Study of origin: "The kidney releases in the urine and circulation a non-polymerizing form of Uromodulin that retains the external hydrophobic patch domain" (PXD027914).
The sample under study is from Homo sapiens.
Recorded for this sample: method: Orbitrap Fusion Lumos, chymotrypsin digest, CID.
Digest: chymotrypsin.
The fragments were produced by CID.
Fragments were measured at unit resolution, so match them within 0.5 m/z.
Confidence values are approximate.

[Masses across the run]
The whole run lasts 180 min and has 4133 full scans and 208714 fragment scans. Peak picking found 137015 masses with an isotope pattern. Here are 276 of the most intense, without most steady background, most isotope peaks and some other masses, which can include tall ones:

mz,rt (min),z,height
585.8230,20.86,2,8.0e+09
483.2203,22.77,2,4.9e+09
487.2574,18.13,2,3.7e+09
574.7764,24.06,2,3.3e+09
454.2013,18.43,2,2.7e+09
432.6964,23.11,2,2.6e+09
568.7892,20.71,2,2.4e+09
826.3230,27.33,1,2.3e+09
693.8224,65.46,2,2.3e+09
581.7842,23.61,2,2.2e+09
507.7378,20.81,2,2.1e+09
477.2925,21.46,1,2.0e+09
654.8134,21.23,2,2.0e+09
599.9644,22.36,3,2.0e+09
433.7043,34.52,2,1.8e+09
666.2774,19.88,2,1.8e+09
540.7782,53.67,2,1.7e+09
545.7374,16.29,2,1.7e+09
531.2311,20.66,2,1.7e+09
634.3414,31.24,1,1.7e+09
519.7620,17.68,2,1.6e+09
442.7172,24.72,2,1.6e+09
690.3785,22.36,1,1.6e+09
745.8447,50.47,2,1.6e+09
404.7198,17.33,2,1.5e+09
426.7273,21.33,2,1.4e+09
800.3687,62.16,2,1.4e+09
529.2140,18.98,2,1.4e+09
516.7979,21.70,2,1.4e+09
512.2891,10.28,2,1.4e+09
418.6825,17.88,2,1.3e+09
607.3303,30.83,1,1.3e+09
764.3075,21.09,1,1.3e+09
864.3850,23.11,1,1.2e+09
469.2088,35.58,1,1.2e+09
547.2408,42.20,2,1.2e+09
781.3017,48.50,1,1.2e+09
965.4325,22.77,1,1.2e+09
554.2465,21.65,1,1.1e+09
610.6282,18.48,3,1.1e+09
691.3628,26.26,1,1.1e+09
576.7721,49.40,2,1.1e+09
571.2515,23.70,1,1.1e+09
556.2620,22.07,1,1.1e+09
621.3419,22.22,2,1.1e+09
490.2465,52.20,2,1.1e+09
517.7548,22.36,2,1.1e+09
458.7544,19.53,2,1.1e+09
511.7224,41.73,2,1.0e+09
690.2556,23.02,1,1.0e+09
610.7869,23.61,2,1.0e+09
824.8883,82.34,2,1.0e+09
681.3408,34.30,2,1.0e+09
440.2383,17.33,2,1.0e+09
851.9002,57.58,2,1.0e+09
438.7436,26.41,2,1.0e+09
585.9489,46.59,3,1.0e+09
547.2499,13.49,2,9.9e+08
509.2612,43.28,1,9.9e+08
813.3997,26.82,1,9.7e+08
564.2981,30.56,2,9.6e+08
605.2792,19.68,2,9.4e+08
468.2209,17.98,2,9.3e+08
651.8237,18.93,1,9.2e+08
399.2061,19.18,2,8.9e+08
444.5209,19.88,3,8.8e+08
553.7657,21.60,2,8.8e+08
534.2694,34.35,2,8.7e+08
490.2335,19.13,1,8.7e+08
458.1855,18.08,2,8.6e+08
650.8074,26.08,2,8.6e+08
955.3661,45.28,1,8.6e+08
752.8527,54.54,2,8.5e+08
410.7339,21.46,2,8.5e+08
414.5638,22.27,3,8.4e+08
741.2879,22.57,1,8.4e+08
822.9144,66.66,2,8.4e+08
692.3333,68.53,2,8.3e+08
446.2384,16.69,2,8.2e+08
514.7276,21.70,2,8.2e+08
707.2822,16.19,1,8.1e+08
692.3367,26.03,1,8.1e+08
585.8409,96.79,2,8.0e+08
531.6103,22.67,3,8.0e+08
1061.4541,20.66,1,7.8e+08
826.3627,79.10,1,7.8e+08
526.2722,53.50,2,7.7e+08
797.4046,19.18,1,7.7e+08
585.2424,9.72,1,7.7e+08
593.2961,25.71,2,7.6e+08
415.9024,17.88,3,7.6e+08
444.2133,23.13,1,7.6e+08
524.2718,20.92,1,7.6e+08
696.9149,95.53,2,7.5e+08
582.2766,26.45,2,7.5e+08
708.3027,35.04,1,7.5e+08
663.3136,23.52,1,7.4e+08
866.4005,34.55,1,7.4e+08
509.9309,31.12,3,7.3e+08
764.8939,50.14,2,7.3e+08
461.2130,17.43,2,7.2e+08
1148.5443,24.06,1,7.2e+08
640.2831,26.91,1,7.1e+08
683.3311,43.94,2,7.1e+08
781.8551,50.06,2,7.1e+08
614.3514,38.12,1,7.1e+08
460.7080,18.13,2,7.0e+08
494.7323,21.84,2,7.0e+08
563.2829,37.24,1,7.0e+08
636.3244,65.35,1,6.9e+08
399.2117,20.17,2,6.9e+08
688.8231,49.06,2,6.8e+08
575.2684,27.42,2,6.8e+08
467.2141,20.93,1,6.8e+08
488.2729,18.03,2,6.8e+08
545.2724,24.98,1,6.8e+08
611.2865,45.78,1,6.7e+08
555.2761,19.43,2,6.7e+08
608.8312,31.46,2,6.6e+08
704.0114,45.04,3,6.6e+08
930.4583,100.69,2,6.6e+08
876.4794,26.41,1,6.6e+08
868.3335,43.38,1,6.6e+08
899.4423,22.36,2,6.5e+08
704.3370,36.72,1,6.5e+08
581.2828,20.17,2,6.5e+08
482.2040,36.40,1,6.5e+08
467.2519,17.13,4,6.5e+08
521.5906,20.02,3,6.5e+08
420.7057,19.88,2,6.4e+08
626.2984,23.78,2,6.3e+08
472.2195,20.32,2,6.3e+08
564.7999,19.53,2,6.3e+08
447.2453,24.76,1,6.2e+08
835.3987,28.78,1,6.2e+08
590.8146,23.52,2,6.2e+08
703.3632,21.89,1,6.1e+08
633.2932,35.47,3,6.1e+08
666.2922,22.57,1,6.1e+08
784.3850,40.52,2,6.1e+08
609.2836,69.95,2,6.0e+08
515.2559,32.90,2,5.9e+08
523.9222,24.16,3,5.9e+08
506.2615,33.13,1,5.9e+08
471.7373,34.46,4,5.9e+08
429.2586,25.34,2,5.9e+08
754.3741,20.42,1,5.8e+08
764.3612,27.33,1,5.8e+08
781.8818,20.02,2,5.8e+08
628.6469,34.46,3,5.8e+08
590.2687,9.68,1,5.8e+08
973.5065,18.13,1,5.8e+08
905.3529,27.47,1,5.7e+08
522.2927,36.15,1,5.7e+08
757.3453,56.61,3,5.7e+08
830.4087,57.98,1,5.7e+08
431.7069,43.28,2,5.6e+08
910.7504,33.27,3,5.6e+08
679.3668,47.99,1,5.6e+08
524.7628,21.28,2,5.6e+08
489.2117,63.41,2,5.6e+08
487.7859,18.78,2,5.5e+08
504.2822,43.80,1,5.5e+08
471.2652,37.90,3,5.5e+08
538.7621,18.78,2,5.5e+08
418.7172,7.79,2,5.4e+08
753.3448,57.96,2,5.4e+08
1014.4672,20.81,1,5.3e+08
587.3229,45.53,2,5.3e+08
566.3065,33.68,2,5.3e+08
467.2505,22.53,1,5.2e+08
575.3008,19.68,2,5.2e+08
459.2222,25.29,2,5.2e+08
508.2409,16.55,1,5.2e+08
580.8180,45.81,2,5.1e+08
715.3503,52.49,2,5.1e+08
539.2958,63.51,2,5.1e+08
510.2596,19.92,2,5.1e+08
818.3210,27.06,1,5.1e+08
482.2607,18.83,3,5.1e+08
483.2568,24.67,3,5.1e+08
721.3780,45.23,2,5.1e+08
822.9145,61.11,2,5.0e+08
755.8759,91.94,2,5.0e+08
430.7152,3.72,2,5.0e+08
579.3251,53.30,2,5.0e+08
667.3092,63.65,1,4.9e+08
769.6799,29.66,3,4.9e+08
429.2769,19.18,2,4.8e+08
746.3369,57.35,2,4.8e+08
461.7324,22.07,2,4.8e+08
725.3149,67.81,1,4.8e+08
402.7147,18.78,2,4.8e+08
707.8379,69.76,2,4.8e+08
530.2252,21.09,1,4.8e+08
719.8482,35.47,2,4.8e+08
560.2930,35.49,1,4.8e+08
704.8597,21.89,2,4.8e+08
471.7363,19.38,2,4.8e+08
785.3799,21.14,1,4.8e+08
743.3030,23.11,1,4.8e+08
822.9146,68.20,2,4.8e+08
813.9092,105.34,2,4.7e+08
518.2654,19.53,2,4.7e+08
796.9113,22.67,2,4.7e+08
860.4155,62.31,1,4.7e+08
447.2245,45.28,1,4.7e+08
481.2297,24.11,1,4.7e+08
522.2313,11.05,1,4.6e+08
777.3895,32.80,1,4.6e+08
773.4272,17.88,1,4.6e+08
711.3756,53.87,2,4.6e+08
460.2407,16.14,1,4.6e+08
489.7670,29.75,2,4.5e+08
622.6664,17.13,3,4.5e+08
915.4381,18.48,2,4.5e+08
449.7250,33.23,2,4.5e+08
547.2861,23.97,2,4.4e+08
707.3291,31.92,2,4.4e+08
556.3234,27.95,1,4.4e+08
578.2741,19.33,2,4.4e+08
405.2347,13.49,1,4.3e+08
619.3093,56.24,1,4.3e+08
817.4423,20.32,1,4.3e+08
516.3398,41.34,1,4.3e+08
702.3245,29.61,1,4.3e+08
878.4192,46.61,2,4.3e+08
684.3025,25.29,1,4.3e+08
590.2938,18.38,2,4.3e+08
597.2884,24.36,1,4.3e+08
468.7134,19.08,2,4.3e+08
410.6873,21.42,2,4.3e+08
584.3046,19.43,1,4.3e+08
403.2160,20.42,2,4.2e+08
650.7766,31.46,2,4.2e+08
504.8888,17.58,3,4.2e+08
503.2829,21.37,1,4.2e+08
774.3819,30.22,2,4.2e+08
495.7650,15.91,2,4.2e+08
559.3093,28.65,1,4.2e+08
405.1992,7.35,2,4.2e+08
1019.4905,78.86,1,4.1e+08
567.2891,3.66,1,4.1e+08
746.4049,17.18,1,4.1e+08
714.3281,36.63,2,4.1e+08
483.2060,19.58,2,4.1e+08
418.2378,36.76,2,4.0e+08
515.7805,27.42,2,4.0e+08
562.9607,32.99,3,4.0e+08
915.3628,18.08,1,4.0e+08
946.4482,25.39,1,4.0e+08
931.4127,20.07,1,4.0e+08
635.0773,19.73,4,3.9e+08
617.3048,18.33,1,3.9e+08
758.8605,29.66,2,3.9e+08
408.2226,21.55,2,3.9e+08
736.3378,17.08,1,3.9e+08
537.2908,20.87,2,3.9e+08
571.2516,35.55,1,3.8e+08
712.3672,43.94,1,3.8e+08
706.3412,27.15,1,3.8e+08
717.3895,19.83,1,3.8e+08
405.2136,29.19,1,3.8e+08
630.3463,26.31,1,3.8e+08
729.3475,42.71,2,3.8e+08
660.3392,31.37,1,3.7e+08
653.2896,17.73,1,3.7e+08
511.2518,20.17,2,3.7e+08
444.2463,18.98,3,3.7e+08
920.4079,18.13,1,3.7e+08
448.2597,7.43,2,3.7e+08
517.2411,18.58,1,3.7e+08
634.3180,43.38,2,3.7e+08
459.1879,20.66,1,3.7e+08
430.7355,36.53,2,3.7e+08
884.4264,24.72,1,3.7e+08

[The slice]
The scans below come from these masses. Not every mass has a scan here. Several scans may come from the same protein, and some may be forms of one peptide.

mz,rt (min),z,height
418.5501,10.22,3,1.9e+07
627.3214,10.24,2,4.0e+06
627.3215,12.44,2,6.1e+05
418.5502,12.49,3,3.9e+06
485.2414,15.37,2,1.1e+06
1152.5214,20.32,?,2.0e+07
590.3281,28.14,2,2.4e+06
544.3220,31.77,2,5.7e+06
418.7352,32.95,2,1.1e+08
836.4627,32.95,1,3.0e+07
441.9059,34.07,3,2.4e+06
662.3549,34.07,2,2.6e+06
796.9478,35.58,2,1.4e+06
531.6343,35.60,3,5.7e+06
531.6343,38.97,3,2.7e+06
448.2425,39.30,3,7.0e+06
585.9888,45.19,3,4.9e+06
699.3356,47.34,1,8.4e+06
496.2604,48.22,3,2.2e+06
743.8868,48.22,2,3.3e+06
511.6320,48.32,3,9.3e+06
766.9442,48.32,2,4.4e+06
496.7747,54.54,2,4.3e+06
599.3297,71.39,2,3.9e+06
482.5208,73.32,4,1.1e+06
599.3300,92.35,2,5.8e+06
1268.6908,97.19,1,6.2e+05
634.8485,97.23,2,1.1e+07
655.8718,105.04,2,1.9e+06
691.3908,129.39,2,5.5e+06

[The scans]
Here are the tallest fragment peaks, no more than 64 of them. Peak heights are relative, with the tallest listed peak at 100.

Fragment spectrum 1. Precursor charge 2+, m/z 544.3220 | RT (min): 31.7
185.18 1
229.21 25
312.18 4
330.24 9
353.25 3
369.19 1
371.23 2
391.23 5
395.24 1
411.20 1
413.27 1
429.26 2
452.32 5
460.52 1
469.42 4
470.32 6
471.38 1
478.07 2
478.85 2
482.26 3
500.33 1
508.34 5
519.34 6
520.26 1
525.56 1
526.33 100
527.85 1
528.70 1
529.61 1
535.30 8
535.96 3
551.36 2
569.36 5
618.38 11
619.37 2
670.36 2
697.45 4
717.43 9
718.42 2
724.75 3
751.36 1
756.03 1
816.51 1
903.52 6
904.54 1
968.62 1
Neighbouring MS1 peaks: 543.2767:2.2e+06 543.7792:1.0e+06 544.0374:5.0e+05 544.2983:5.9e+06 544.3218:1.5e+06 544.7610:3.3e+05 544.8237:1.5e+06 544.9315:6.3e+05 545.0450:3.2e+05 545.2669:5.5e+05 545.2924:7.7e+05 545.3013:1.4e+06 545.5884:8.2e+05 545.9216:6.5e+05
Fragment assignments: b4-H2O at 353.25, y4 at 391.23, b5 at 470.32, b5 M+1 at 471.38, y5 at 519.34, y5 M+1 at 520.26, precursor-H2O++ at 535.30, b6 at 569.36, y6 at 618.38, y6 M+1 at 619.37, b7 at 697.45, y7 at 717.43, y7 M+1 at 718.42, y9 at 903.52, y9 M+1 at 904.54, b10 at 968.62
Candidates: {"AISVVVKPSST": "high"}
Protein: Collagen alpha-1(XV) chain (COL15A1, P39059)

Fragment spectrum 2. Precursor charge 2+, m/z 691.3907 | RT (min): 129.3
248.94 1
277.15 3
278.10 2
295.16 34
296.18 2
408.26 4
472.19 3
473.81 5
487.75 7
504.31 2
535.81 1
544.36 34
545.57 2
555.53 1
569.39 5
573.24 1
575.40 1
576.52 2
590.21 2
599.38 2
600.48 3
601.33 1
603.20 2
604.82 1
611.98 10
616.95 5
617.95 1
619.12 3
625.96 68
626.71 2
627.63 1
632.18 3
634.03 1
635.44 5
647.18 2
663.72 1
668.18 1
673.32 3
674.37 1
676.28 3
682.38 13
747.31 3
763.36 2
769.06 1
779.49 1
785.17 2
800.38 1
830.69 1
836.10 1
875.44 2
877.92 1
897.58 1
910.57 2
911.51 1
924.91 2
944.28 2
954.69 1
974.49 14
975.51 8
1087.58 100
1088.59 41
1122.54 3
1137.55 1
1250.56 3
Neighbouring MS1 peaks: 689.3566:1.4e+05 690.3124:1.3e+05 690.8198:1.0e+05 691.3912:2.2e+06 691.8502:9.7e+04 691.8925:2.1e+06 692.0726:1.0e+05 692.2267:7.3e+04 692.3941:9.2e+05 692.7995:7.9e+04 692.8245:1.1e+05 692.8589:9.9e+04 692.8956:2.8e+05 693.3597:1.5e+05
Fragment assignments: y2-H2O at 277.15, y2 at 295.16, y3 at 408.26, b5 at 472.19, b9++ at 487.75, b10++ at 544.36, b11++ at 625.96, y5 at 635.44, precursor-H2O++ at 682.38, b7 at 747.31, b8 at 875.44, y7 at 910.57, y7 M+1 at 911.51, b9 at 974.49, b9 M+1 at 975.51, b10 at 1087.58, b10 M+1 at 1088.59, b11 at 1250.56
Candidates: {"AITDAFQKVIYL": "high"}
Protein: Collagen alpha-1(XV) chain (COL15A1, P39059)

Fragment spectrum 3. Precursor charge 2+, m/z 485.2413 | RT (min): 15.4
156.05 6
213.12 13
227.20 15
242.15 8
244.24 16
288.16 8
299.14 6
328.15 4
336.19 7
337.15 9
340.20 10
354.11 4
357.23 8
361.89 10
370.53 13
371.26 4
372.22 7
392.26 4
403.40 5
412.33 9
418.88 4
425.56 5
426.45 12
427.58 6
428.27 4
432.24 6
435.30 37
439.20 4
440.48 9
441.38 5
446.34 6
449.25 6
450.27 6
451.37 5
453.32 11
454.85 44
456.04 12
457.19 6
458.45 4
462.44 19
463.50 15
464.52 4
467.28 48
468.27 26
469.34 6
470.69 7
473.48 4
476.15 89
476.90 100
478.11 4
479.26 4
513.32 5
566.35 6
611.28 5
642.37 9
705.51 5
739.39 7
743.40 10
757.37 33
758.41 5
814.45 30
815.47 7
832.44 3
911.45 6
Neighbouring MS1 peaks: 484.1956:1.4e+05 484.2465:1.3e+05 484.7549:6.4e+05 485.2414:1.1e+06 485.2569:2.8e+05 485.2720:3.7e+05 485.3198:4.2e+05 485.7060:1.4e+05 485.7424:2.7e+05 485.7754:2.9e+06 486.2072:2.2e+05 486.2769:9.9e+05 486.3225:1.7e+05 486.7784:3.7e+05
Fragment assignments: y1 at 156.05, y2 at 213.12, a2 at 242.15, y3 at 328.15, b3-NH3 at 340.20, b3 at 357.23, y4-H2O at 439.20, precursor-H2O++ at 476.15, b5 at 513.32, b6 at 642.37, b7-H2O at 739.39, b7 at 757.37, b7 M+1 at 758.41, b8 at 814.45, b8 M+1 at 815.47
Candidates: {"RLSGVEDGH": "high"}
Protein: Collagen alpha-1(XV) chain (COL15A1, P39059)

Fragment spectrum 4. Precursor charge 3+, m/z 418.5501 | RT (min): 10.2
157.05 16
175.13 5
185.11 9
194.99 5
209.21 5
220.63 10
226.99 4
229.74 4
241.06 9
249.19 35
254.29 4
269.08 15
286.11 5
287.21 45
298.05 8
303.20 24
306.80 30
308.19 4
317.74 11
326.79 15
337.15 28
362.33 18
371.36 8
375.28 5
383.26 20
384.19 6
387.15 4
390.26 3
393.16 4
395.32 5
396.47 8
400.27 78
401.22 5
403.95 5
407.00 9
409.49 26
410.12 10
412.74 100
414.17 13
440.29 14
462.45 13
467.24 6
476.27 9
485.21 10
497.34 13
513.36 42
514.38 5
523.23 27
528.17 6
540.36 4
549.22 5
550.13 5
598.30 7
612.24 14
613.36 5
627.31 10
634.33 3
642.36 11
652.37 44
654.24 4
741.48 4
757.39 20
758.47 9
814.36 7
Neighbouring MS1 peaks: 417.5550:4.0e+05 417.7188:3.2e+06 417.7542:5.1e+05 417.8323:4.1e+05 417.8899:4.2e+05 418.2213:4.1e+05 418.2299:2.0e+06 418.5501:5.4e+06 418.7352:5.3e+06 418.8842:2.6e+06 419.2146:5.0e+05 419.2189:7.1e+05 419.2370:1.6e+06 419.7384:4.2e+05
Compared with scan 3, this peptide measures about 284.16 Da heavier. Shared peaks include that scan's b5, b6, b7 and b8. Moved by the same mass: scan 3's y1 to 440.29 (y3 here), y2 to 497.34 (y4 here), y3 to 612.24 (y5 here).
Fragment assignments: y1-H2O at 157.05, y1 at 175.13, y3++ at 220.63, y4++ at 249.19, y2 at 303.20, y5++ at 306.80, y6-H2O++ at 362.33, y6++ at 371.36, precursor-H2O+++ at 412.74, b4 at 414.17, y3 at 440.29, b9++ at 476.27, y4 at 497.34, b5 at 513.36, b5 M+1 at 514.38, y10++ at 549.22, y5 at 612.24, y5 M+1 at 613.36, b6 at 642.36, y6 at 741.48, b7 at 757.39, b7 M+1 at 758.47, b8 at 814.36
Candidates: {"RLSGVEDGHQR": "high"}
Protein: Collagen alpha-1(XV) chain (COL15A1, P39059)

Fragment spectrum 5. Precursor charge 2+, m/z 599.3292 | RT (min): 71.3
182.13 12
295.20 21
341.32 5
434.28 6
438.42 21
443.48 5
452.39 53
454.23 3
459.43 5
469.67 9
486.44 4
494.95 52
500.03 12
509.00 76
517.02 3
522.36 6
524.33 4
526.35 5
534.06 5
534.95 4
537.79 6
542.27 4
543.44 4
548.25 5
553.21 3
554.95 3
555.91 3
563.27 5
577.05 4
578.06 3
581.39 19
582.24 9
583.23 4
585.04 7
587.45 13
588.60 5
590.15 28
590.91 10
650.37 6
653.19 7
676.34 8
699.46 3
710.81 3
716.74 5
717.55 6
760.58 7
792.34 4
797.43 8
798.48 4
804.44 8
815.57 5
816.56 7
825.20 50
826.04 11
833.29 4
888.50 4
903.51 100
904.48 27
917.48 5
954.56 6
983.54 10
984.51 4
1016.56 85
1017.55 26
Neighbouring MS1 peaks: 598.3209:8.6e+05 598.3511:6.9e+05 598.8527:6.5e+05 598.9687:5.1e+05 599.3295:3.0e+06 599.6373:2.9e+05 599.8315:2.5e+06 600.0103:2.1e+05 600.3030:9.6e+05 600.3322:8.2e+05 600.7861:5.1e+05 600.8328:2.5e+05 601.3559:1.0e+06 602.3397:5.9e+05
Fragment assignments: y1 at 182.13, y2 at 295.20, b8++ at 452.39, b9++ at 509.00, y4 at 522.36, b5 at 548.25, precursor-H2O++ at 590.15, y5 at 650.37, b6 at 676.34, y6 at 797.43, y6 M+1 at 798.48, b7 at 804.44, b8 at 903.51, b8 M+1 at 904.48, y8 at 983.54, y8 M+1 at 984.51, b9 at 1016.56, b9 M+1 at 1017.55
Candidates: {"ITDAFQKVIY": "high"}
Protein: Collagen alpha-1(XV) chain (COL15A1, P39059)

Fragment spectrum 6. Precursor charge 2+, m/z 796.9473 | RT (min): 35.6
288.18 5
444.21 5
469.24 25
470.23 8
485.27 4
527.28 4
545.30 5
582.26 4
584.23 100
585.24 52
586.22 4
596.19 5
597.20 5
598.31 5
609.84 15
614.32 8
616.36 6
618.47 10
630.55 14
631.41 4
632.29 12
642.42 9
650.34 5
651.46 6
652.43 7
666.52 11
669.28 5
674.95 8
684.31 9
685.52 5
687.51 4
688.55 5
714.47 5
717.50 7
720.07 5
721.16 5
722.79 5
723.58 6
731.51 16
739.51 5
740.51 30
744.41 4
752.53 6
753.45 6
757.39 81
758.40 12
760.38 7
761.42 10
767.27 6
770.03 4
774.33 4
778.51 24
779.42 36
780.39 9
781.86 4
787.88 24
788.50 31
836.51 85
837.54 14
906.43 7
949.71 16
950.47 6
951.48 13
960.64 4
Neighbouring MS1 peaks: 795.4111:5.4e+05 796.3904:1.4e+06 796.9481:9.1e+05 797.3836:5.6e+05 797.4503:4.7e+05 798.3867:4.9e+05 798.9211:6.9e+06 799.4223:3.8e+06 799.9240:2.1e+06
Compared with scan 4, the neutral mass is about 339.25 Da heavier. Shared peaks include scan 4's b7. Moved by the same mass: that scan's y3 to 779.42 (y6 here), y4 to 836.51 (y7 here).
Fragment assignments: a5 at 485.27, a6 at 614.32, b11++ at 618.47, y5 or b6 at 642.42, b13++ at 731.51, b7 at 757.39, b7 M+1 at 758.40, y6-H2O at 761.42, y6 at 779.42, y6 M+1 at 780.39, precursor-H2O++ at 787.88, y7 at 836.51, y7 M+1 at 837.54, b9 or y8 at 951.48
Candidates: {"RLSGVEDGHQRIIL": "high"}
Protein: Collagen alpha-1(XV) chain (COL15A1, P39059)

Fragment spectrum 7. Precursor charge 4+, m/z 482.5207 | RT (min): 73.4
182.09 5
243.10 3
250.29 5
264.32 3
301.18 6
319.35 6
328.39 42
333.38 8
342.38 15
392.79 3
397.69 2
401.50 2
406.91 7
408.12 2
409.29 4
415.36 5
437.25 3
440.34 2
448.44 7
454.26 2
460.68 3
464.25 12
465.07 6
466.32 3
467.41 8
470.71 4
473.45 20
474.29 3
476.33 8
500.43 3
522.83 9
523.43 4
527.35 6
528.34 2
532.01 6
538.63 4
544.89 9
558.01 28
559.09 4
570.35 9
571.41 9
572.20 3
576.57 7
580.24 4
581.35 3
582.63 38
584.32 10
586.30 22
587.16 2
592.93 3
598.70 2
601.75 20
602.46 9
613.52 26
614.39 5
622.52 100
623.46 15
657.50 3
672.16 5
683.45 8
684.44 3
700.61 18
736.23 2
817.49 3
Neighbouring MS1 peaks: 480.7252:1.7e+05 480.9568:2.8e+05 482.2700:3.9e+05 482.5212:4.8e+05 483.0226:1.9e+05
Fragment assignments: y1 at 182.09, b7++ at 342.38, b4 at 440.34, b9++ at 464.25, y12+++ at 467.41, y8++ at 500.43, b5 at 527.35, b5 M+1 at 528.34, b15+++ at 544.89, y9++ at 558.01, b16+++ at 582.63, b6 at 584.32, y15+++ at 586.30, y10-H2O++ at 613.52, y10++ at 622.52, b7 at 683.45, b7 M+1 at 684.44, y12++ at 700.61
Candidates: {"GLRLSGVEDGHQRIILY picked at isotope +1": "high"}
Protein: Collagen alpha-1(XV) chain (COL15A1, P39059)

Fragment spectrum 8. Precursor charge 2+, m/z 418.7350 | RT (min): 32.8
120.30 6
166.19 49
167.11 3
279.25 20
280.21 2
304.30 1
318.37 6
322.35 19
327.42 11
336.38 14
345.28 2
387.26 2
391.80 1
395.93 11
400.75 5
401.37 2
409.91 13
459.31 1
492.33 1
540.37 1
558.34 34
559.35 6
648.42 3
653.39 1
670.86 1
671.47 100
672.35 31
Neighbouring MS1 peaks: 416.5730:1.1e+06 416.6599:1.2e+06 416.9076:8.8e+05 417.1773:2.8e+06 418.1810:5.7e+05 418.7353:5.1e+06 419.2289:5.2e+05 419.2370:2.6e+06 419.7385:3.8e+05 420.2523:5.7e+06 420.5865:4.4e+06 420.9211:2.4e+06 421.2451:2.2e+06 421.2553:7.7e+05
Fragment assignments: imm. F at 120.30, y1 at 166.19, y2 at 279.25, b7-H2O++ or b3-H2O at 327.42, b7++ at 336.38, b3 at 345.28, precursor-H2O++ at 409.91, b5 at 459.31, b6-H2O at 540.37, b6 at 558.34, b6 M+1 at 559.35, y6 at 648.42, b7 at 671.47, b7 M+1 at 672.35
Candidates: {"STRGGVLF": "high"}
Protein: Collagen alpha-1(XV) chain (COL15A1, P39059)

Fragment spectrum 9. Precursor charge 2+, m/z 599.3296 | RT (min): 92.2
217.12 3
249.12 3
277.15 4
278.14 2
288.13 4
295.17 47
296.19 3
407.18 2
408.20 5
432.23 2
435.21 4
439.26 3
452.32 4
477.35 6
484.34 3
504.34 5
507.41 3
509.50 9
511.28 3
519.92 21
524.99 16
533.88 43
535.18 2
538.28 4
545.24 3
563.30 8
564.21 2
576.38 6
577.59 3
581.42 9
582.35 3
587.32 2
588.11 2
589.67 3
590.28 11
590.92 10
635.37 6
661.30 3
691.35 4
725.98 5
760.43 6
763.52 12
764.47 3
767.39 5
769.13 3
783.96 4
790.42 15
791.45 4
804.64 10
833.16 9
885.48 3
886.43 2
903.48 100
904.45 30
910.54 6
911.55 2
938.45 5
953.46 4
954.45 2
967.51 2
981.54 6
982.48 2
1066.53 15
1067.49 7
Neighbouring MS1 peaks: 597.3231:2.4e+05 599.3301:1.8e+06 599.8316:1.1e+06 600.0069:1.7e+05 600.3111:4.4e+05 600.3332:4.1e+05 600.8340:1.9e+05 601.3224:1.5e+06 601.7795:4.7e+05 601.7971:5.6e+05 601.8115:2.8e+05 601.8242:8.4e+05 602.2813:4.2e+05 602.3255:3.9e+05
Against scan 2, this peptide measures about 184.12 Da lighter. The peaks in common include scan 2's y2, y3, y5 and y7. Moved by the same mass: scan 2's b5 to 288.13 (b3 here), b7 to 563.30 (b5 here), b8 to 691.35 (b6 here), b9 to 790.42 (b7 here), b10 to 903.48 (b8 here).
Fragment assignments: b2 at 217.12, y2-H2O at 277.15, b3 at 288.13, y2 at 295.17, a4 at 407.18, y3 at 408.20, b4 at 435.21, y4 at 507.41, b9++ at 533.88, b5-H2O at 545.24, b5 at 563.30, b5 M+1 at 564.21, precursor-H2O++ at 590.28, y5 at 635.37, b6 at 691.35, y6 at 763.52, y6 M+1 at 764.47, b7 at 790.42, b7 M+1 at 791.45, b8-H2O at 885.48, b8 at 903.48, b8 M+1 at 904.45, y7 at 910.54, y7 M+1 at 911.55, y8 at 981.54, y8 M+1 at 982.48, b9 at 1066.53, b9 M+1 at 1067.49
Candidates: {"TDAFQKVIYL": "high"}
Protein: Collagen alpha-1(XV) chain (COL15A1, P39059)

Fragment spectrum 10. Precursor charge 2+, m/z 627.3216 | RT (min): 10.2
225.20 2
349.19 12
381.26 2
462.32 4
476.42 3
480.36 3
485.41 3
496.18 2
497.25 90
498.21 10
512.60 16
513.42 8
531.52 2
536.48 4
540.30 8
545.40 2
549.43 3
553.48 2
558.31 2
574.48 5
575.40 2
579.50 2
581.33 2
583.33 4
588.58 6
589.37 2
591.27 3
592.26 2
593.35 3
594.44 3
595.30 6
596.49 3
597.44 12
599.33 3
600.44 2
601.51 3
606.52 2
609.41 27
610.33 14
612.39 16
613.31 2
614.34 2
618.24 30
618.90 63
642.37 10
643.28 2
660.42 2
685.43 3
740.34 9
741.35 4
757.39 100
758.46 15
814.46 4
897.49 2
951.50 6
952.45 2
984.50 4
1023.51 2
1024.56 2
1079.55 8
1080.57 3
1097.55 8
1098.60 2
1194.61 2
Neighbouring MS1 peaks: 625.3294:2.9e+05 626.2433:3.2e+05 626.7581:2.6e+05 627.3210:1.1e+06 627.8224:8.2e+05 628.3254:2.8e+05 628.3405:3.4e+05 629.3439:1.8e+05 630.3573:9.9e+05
Same neutral mass as scan 4, in a different charge state and at about the same time. The peaks in common include that scan's b6, b7, b8, y4, y5 and y10++.
Fragment assignments: a5 at 485.41, y4 at 497.25, y4 M+1 at 498.21, b10++ or y10-H2O++ at 540.30, y10++ at 549.43, y5-NH3 at 595.30, y5 at 612.39, y5 M+1 at 613.31, a6 at 614.34, precursor-H2O++ at 618.24, b6 at 642.37, b6 M+1 at 643.28, b7-NH3 at 740.34, b7 at 757.39, b7 M+1 at 758.46, b8 at 814.46, y8 at 897.49, b9 at 951.50, b9 M+1 at 952.45, y9 at 984.50, b10 at 1079.55, y10 at 1097.55, y10 M+1 at 1098.60
Candidates: {"RLSGVEDGHQR": "high"}
Protein: Collagen alpha-1(XV) chain (COL15A1, P39059)

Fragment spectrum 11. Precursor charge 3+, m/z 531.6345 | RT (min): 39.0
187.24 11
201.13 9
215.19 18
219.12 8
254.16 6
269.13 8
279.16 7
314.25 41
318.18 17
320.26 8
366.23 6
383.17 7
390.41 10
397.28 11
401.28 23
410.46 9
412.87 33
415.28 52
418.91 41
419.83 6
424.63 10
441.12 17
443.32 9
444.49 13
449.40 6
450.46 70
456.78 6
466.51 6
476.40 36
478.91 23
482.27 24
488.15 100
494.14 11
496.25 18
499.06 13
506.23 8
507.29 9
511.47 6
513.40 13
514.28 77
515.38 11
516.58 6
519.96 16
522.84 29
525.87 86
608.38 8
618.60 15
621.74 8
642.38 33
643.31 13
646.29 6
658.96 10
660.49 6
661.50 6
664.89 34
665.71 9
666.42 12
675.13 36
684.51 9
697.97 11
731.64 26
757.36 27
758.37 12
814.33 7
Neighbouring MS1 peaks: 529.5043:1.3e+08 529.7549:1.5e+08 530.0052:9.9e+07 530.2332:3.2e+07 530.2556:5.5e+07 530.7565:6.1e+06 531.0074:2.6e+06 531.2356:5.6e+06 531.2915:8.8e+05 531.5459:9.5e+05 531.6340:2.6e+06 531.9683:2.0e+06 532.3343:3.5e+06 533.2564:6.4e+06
Against scan 4, the neutral mass is about 339.25 Da heavier. Shared peaks include that scan's b5, b7 and b8. Shifted by that mass, divided by the ion's charge: that scan's y1 to 514.28 (y4 here), y3++ to 390.41 (y6++ here), y4++ to 418.91 (y7++ here).
Fragment assignments: y8+++ or b9+++ at 318.18, y6++ at 390.41, b4-NH3 at 397.28, b11+++ or y11+++ at 412.87, y7++ at 418.91, b12+++ at 450.46, y8++ or b9++ at 476.40, b13+++ at 488.15, b5-NH3 or y4-H2O at 496.25, b5 at 513.40, y4 at 514.28, y4 M+1 at 515.38, precursor-H2O+++ at 525.87, b11++ or y11++ at 618.60, y5 or b6 at 642.38, b12++ at 675.13, b13++ at 731.64, b7 at 757.36, b7 M+1 at 758.37, b8 at 814.33
Candidates: {"RLSGVEDGHQRIIL": "high"}
Protein: Collagen alpha-1(XV) chain (COL15A1, P39059)

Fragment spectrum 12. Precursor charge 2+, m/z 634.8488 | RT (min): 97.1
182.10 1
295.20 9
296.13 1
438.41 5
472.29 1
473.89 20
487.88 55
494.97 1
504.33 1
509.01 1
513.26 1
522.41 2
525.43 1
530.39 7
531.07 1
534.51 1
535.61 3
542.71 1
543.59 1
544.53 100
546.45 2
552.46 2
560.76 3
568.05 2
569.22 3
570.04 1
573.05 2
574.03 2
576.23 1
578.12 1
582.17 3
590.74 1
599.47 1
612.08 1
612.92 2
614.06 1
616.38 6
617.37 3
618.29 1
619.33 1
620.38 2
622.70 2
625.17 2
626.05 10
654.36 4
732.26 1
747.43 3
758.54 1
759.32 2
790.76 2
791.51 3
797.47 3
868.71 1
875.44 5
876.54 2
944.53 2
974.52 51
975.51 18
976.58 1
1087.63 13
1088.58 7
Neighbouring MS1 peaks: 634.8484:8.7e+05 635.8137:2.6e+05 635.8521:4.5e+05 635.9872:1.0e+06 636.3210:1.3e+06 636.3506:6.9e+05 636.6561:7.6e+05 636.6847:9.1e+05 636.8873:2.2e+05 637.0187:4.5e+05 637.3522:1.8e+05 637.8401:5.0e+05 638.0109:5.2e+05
Compared with scan 5, the neutral mass is about 71.04 Da heavier. Shared peaks include that scan's y2 and y6. Moved by the same mass, divided by the ion's charge: scan 5's b6 to 747.43 (b7 here), b7 to 875.44 (b8 here), b8 to 974.52 (b9 here), b8++ to 487.88 (b9++ here), b9 to 1087.63 (b10 here).
Fragment assignments: y2 at 295.20, b8++ at 438.41, b9++ at 487.88, b10++ at 544.53, precursor-H2O++ at 626.05, b7 at 747.43, y6 at 797.47, b8 at 875.44, b8 M+1 at 876.54, b9 at 974.52, b9 M+1 at 975.51, b10 at 1087.63, b10 M+1 at 1088.58
Candidates: {"AITDAFQKVIY": "high"}
Protein: Collagen alpha-1(XV) chain (COL15A1, P39059)

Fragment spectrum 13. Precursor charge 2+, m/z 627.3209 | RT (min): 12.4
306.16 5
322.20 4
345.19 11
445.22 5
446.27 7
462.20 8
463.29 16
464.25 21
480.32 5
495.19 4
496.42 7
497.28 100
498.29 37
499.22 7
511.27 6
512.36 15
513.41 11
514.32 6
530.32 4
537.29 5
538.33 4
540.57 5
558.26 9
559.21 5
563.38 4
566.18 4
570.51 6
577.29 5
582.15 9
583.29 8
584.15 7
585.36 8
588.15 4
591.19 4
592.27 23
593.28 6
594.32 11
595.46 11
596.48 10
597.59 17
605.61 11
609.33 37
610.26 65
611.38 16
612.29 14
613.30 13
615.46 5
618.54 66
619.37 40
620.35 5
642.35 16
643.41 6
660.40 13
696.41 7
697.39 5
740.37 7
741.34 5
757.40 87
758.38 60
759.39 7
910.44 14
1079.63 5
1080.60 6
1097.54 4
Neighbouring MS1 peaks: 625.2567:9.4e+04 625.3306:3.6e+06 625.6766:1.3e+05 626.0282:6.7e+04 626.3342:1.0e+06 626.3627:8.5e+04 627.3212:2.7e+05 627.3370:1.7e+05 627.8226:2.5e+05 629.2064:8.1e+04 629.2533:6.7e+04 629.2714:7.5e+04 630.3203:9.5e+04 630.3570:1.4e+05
Same neutral mass as scan 4, in a different charge state, but 2 min later. The peaks in common include that scan's b6, b7, y4 and y5.
Fragment assignments: y4-NH3 at 480.32, y4 at 497.28, y4 M+1 at 498.29, y5-H2O at 594.32, y5 at 612.29, precursor-H2O++ at 618.54, b6 at 642.35, b6 M+1 at 643.41, b7-NH3 at 740.37, b7 at 757.40, y10-NH3 at 1080.60, y10 at 1097.54
Candidates: {"RLSGVEDGHQR": "high"}
Protein: Collagen alpha-1(XV) chain (COL15A1, P39059)

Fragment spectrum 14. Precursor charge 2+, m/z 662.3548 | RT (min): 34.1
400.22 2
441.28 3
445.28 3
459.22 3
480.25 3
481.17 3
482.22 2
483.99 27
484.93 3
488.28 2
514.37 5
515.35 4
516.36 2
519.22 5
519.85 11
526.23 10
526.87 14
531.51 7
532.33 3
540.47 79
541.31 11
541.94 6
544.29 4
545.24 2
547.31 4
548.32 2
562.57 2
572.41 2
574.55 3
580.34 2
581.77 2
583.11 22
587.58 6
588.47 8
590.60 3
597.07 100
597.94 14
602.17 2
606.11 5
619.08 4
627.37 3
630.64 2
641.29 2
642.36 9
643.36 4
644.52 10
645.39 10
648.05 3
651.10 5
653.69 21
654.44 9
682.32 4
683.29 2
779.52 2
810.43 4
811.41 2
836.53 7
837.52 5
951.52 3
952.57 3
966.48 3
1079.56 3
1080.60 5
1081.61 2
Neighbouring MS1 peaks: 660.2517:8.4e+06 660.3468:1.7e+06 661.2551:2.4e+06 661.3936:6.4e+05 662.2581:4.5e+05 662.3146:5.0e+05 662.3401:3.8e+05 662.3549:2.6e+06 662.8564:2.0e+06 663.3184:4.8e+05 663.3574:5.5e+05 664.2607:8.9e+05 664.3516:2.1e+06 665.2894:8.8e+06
Against scan 6, the neutral mass is about 269.19 Da lighter. Shared peaks include that scan's y6 and y7. Moved by the same mass, divided by the ion's charge: that scan's b7 to 488.28 (b5 here), b11++ to 483.99 (b9++ here), b13++ to 597.07 (b11++ here).
Fragment assignments: b9++ at 483.99, b5 at 488.28, y4 at 514.37, b10++ at 540.47, b11++ at 597.07, y5 at 642.36, y5 M+1 at 643.36, precursor-H2O++ at 653.69, b7 at 682.32, b7 M+1 at 683.29, y6 at 779.52, b8 at 810.43, b8 M+1 at 811.41, y7 at 836.53, y8 at 951.52, b9 at 966.48, b10 at 1079.56, y9 at 1080.60, y9 M+1 at 1081.61
Candidates: {"SGVEDGHQRIIL": "high"}
Protein: Collagen alpha-1(XV) chain (COL15A1, P39059)

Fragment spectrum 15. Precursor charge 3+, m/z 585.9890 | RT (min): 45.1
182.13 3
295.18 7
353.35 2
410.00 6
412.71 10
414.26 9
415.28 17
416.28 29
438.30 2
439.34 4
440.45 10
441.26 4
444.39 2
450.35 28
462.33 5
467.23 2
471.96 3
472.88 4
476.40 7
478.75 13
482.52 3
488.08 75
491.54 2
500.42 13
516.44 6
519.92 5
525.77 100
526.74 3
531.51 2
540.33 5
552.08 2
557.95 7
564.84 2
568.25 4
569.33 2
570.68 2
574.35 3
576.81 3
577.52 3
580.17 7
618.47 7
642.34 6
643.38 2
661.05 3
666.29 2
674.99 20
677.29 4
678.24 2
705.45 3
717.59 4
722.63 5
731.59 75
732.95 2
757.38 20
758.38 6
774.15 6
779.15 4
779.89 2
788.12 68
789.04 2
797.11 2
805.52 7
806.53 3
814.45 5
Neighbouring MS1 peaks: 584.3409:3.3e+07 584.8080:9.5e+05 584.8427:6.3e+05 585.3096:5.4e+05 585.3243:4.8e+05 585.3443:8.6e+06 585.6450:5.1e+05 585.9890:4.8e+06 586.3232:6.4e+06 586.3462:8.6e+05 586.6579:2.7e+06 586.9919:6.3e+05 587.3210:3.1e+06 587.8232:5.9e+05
Compared with scan 11, the neutral mass is about 163.06 Da heavier. Recurring here: scan 11's b7, b8, b12++, b12+++, b13++ and b13+++. Shifted by that mass, divided by the ion's charge: that scan's y6++ to 471.96 (y7++ here), y7++ to 500.42 (y8++ here).
Fragment assignments: y1 at 182.13, y2 at 295.18, b11+++ at 412.71, b4 at 414.26, y10+++ at 415.28, b12+++ at 450.35, y7++ at 471.96, b13+++ at 488.08, y8++ at 500.42, b14+++ at 525.77, b10++ at 540.33, y9++ at 557.95, b11++ at 618.47, b6 at 642.34, b6 M+1 at 643.38, b12++ at 674.99, b13++ at 731.59, b7 at 757.38, b7 M+1 at 758.38, b14++ at 788.12, y6 at 805.52, y6 M+1 at 806.53, b8 at 814.45
Candidates: {"RLSGVEDGHQRIILY": "high"}
Protein: Collagen alpha-1(XV) chain (COL15A1, P39059)

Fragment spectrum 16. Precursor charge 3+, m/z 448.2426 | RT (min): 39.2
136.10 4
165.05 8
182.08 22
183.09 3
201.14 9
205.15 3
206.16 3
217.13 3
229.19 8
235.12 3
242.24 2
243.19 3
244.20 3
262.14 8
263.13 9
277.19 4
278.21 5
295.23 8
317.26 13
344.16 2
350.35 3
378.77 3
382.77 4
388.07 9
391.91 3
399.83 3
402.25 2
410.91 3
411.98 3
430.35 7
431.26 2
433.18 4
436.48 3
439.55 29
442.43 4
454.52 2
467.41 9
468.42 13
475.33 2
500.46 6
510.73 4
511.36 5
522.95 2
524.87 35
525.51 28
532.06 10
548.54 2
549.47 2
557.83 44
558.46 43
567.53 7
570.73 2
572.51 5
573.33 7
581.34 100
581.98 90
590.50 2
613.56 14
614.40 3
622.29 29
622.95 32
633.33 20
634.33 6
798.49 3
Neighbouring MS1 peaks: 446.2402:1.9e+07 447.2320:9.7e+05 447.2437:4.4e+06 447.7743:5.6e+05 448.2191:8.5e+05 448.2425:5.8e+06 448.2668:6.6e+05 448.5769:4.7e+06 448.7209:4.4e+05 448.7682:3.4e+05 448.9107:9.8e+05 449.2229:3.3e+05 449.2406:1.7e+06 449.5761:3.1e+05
Compared with scan 15, the neutral mass is about 413.24 Da lighter. Shared peaks include scan 15's y1, y2, y8++ and y9++. Shifted by that mass, divided by the ion's charge: that scan's b6 to 229.19 (b2 here), b7 to 344.16 (b3 here), b12++ to 468.42 (b8++ here), b13++ to 524.87 (b9++ here), b14++ to 581.34 (b10++ here).
Fragment assignments: imm. Y at 136.10, y1 at 182.08, a2 or b4++ at 201.14, b2 at 229.19, y2 at 295.23, b3 at 344.16, b10+++ at 388.07, b8++ at 468.42, y8++ at 500.46, b9++ at 524.87, y9++ at 557.83, b10++ at 581.34, y10-H2O++ at 613.56, y10++ at 622.29
Candidates: {"VEDGHQRIILY": "high"}
Protein: Collagen alpha-1(XV) chain (COL15A1, P39059)

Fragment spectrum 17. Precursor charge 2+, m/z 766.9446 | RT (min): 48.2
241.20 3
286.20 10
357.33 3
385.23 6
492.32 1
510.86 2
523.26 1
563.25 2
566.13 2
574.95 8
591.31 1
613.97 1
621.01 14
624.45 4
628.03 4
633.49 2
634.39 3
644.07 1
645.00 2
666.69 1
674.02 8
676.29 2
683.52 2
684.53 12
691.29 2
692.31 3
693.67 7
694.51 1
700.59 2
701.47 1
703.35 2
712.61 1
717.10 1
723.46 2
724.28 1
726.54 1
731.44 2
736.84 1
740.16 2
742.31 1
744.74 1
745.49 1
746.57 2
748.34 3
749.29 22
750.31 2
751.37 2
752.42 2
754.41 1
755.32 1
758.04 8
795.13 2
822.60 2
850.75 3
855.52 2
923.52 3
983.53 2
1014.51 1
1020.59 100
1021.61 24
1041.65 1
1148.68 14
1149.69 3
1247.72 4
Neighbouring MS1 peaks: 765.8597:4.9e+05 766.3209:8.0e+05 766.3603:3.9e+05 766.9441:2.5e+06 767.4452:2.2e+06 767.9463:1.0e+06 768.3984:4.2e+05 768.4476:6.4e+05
Fragment assignments: b3 at 286.20, a4 at 357.33, b4 at 385.23, y11++ at 574.95, y12++ at 624.45, b13++ at 628.03, y13++ at 674.02, b14++ at 684.53, y14++ at 723.46, y7 at 749.29, y7 M+1 at 750.31, precursor-H2O++ at 758.04, y9 at 923.52, y10 at 1020.59, y10 M+1 at 1021.61, y11 at 1148.68, y11 M+1 at 1149.69, y12 at 1247.72
Candidates: {"SVVVKPSSTRGGVLF": "high"}
Protein: Collagen alpha-1(XV) chain (COL15A1, P39059)

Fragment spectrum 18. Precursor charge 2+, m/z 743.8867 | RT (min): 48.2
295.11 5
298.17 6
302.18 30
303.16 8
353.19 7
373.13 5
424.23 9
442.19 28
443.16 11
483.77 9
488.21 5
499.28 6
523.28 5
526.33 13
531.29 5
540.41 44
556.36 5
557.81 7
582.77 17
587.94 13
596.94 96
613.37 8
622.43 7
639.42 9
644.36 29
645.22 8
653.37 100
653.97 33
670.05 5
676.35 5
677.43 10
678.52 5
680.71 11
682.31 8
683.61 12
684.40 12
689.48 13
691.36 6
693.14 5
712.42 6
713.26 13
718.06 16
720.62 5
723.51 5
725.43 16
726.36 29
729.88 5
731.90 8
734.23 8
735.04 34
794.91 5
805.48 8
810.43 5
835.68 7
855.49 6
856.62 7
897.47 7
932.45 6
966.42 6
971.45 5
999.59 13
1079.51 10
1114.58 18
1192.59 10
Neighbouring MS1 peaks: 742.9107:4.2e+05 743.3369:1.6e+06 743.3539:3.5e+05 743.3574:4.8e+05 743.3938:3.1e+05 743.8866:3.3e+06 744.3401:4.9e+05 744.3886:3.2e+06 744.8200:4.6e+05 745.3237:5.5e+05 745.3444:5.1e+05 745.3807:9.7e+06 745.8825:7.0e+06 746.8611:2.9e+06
Relative to scan 16, this peptide measures about 144.05 Da heavier. Shared peaks include that scan's y2, y9++ and y10++. Moved by the same mass, divided by the ion's charge: that scan's b2 to 373.13 (b4 here), b3 to 488.21 (b5 here), b8++ to 540.41 (b10++ here), b9++ to 596.94 (b11++ here), b10++ to 653.37 (b12++ here).
Fragment assignments: y2 at 295.11, b4 at 373.13, b9++ at 483.77, b5 at 488.21, b10++ at 540.41, y9++ at 557.81, b11++ at 596.94, y10++ at 622.43, b12++ at 653.37, y5 at 677.43, y5 M+1 at 678.52, b7 at 682.31, precursor-H2O++ at 735.04, y6 at 805.48, b8 at 810.43, b9 at 966.42, y8 at 999.59, b10 at 1079.51, y9 at 1114.58, b11 at 1192.59
Candidates: {"SGVEDGHQRIILY": "high"}
Protein: Collagen alpha-1(XV) chain (COL15A1, P39059)

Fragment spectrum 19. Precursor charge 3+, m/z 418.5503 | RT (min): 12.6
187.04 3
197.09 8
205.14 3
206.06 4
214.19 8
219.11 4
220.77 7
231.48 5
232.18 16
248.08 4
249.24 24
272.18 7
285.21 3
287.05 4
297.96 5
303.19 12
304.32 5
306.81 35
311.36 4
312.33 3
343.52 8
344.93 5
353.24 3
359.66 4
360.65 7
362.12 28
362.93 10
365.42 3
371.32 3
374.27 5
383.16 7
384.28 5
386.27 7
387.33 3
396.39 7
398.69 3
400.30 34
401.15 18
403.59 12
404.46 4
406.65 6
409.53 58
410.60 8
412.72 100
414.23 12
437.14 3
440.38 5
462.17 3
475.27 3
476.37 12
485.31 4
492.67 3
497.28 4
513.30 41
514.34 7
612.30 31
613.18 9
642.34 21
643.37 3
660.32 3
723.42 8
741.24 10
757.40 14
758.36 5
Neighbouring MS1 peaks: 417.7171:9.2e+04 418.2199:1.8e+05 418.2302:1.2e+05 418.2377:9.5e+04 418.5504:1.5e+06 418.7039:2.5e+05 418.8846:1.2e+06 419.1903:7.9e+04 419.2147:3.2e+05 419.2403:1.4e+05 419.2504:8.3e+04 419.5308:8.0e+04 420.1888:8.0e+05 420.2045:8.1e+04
The same neutral mass as scan 10, at another charge, but 2 min later. Recurring here: that scan's b6, b7, y4 and y5.
Fragment assignments: y4++ at 249.24, y2 at 303.19, y5++ at 306.81, y6-H2O++ at 362.12, precursor-H2O+++ at 412.72, b4 at 414.23, b9++ at 476.37, y9++ at 492.67, y4 at 497.28, b5 at 513.30, b5 M+1 at 514.34, y5 at 612.30, y5 M+1 at 613.18, b6 at 642.34, b6 M+1 at 643.37, y6 at 741.24, b7 at 757.40, b7 M+1 at 758.36
Candidates: {"RLSGVEDGHQR": "high"}
Protein: Collagen alpha-1(XV) chain (COL15A1, P39059)

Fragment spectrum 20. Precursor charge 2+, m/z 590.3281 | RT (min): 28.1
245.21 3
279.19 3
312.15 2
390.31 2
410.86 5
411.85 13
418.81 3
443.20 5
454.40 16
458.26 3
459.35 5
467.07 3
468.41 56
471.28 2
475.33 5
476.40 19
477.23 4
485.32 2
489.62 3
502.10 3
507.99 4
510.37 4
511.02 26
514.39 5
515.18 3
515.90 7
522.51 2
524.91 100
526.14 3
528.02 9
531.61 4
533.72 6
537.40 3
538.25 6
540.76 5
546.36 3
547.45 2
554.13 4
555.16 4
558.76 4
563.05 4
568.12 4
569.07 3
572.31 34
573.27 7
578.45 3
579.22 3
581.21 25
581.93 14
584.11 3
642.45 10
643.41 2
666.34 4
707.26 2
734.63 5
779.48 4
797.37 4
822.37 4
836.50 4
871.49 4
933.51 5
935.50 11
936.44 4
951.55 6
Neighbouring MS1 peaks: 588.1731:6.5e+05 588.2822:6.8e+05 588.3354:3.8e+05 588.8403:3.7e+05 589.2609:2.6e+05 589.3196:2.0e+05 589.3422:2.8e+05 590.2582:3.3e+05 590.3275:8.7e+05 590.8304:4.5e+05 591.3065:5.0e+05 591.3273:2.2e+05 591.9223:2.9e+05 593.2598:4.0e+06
Relative to scan 14, the neutral mass is about 144.05 Da lighter. Shared peaks include that scan's y4, y5, y6, y7 and y8. Moved by the same mass, divided by the ion's charge: scan 14's b7 to 538.25 (b5 here), b8 to 666.34 (b6 here), b9 to 822.37 (b7 here), b9++ to 411.85 (b7++ here), b10 to 935.50 (b8 here).
Fragment assignments: y2 at 245.21, b7++ at 411.85, b8++ at 468.41, y8++ at 476.40, y4 at 514.39, b9++ at 524.91, b5 at 538.25, precursor-H2O++ at 581.21, y5 at 642.45, y5 M+1 at 643.41, b6 at 666.34, y6 at 779.48, b7 at 822.37, y7 at 836.50, y8-H2O at 933.51, b8 at 935.50, b8 M+1 at 936.44, y8 at 951.55
Candidates: {"VEDGHQRIIL": "high"}
Protein: Collagen alpha-1(XV) chain (COL15A1, P39059)

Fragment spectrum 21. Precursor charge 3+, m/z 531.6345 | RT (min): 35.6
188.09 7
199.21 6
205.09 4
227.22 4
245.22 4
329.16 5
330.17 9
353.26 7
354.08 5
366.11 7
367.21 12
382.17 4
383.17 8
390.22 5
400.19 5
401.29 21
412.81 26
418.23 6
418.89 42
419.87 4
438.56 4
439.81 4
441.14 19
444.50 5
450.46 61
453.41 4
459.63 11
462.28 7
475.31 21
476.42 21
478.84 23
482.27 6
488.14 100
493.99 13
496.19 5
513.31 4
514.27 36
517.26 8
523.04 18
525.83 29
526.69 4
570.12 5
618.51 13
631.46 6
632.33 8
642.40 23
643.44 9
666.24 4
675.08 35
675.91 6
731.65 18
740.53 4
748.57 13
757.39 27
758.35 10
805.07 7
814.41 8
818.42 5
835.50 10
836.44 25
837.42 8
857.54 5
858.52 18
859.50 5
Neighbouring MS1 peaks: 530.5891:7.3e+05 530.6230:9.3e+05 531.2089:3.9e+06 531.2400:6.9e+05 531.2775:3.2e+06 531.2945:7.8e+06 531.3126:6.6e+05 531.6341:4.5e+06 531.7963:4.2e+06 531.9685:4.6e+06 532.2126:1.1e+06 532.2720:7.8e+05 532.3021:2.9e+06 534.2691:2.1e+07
Same precursor as scan 11, but 3 min earlier. Recurring here: scan 11's b8, b12++, b12+++, b13++, b13+++, y4, y6++ and y7++.
Fragment assignments: y2 at 245.22, a3 at 329.16, y6++ at 390.22, b11+++ or y11+++ at 412.81, y7++ at 418.89, b12+++ at 450.46, b13+++ at 488.14, b5 at 513.31, y4 at 514.27, precursor-H2O+++ at 525.83, b11++ at 618.51, y5 at 642.40, y5 M+1 at 643.44, b12++ at 675.08, b13++ at 731.65, b7 at 757.39, b7 M+1 at 758.35, b8 at 814.41, y7 at 836.44, y7 M+1 at 837.42
Candidates: {"RLSGVEDGHQRIIL": "high"}
Protein: Collagen alpha-1(XV) chain (COL15A1, P39059)

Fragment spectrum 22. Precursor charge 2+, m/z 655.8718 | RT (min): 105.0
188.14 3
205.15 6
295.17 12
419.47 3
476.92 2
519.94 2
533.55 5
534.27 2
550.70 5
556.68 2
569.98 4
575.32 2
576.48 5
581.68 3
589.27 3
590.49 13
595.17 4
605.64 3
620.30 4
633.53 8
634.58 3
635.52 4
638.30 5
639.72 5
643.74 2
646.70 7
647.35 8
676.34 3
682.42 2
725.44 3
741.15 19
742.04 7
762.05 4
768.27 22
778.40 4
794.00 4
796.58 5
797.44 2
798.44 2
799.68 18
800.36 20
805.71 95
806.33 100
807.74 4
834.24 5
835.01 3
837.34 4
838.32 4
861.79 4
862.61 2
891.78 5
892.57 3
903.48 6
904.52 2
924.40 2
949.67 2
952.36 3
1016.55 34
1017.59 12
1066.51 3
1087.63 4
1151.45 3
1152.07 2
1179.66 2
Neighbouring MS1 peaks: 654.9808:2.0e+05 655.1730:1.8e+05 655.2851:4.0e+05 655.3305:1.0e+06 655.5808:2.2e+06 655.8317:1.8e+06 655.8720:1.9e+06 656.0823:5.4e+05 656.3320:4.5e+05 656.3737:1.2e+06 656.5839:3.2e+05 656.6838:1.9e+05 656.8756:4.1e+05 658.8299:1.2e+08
Fragment assignments: -
Candidates: none found

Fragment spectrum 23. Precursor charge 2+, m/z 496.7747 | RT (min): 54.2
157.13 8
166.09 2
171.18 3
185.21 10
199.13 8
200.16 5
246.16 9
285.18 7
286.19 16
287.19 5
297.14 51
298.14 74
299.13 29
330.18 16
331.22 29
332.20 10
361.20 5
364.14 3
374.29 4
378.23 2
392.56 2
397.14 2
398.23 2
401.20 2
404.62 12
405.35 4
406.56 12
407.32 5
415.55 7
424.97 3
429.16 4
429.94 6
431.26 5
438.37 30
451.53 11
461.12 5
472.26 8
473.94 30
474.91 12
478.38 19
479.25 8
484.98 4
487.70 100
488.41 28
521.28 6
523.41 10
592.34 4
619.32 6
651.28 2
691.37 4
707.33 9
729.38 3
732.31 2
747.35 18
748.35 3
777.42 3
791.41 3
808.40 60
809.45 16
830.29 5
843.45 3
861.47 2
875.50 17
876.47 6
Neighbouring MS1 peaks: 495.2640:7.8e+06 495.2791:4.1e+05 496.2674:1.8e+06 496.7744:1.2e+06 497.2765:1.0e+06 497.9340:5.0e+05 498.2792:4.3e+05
Against scan 12, this peptide measures about 276.15 Da lighter. Recurring here: scan 12's b7, b8 and b8++. Shifted by that mass: scan 12's y6 to 521.28 (y4 here).
Fragment assignments: a2 at 157.13, b2 at 185.21, y2 at 246.16, b3 at 286.19, y5++ at 297.14, y3 at 374.29, b4 at 401.20, y7++ at 404.62, b8++ at 438.37, b5 at 472.26, precursor-H2O++ at 487.70, y4 at 521.28, y5 at 592.34, b6 at 619.32, y6 at 707.33, b7-H2O at 729.38, b7 at 747.35, b7 M+1 at 748.35, y7-NH3 at 791.41, y7 at 808.40, y7 M+1 at 809.45, b8 at 875.50, b8 M+1 at 876.47
Candidates: {"AITDAFQKV": "high"}
Protein: Collagen alpha-1(XV) chain (COL15A1, P39059)

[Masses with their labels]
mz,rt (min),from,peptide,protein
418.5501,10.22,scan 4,RLSGVEDGHQR,COL15A1
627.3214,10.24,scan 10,RLSGVEDGHQR,COL15A1
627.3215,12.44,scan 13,RLSGVEDGHQR,COL15A1
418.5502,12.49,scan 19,RLSGVEDGHQR,COL15A1
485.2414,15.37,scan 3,RLSGVEDGH,COL15A1
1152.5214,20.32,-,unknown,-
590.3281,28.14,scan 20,VEDGHQRIIL,COL15A1
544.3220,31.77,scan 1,AISVVVKPSST,COL15A1
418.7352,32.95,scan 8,STRGGVLF,COL15A1
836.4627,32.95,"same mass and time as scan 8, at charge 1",STRGGVLF,COL15A1
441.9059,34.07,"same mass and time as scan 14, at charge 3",SGVEDGHQRIIL,COL15A1
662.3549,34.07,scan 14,SGVEDGHQRIIL,COL15A1
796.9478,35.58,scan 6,RLSGVEDGHQRIIL,COL15A1
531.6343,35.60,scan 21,RLSGVEDGHQRIIL,COL15A1
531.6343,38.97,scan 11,RLSGVEDGHQRIIL,COL15A1
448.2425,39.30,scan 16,VEDGHQRIILY,COL15A1
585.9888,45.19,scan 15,RLSGVEDGHQRIILY,COL15A1
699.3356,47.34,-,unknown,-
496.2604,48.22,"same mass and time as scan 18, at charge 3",SGVEDGHQRIILY,COL15A1
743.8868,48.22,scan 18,SGVEDGHQRIILY,COL15A1
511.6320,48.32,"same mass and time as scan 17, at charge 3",SVVVKPSSTRGGVLF,COL15A1
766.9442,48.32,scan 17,SVVVKPSSTRGGVLF,COL15A1
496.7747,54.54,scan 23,AITDAFQKV,COL15A1
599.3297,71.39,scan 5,ITDAFQKVIY,COL15A1
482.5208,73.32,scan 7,GLRLSGVEDGHQRIILY picked at isotope +1,COL15A1
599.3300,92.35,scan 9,TDAFQKVIYL,COL15A1
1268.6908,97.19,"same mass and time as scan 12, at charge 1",AITDAFQKVIY,COL15A1
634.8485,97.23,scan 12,AITDAFQKVIY,COL15A1
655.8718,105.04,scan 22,unknown,-
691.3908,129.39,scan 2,AITDAFQKVIYL,COL15A1

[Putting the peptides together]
- Scans 1, 2, 3, 4, 5, 6, 7, 8, 9, 10, 11, 12, 13, 14, 15, 16, 17, 18, 19, 20, 21 and 23: 17 peptides of Collagen alpha-1(XV) chain (COL15A1, P39059). These scans cover residues 92-137 of its 1388 residues.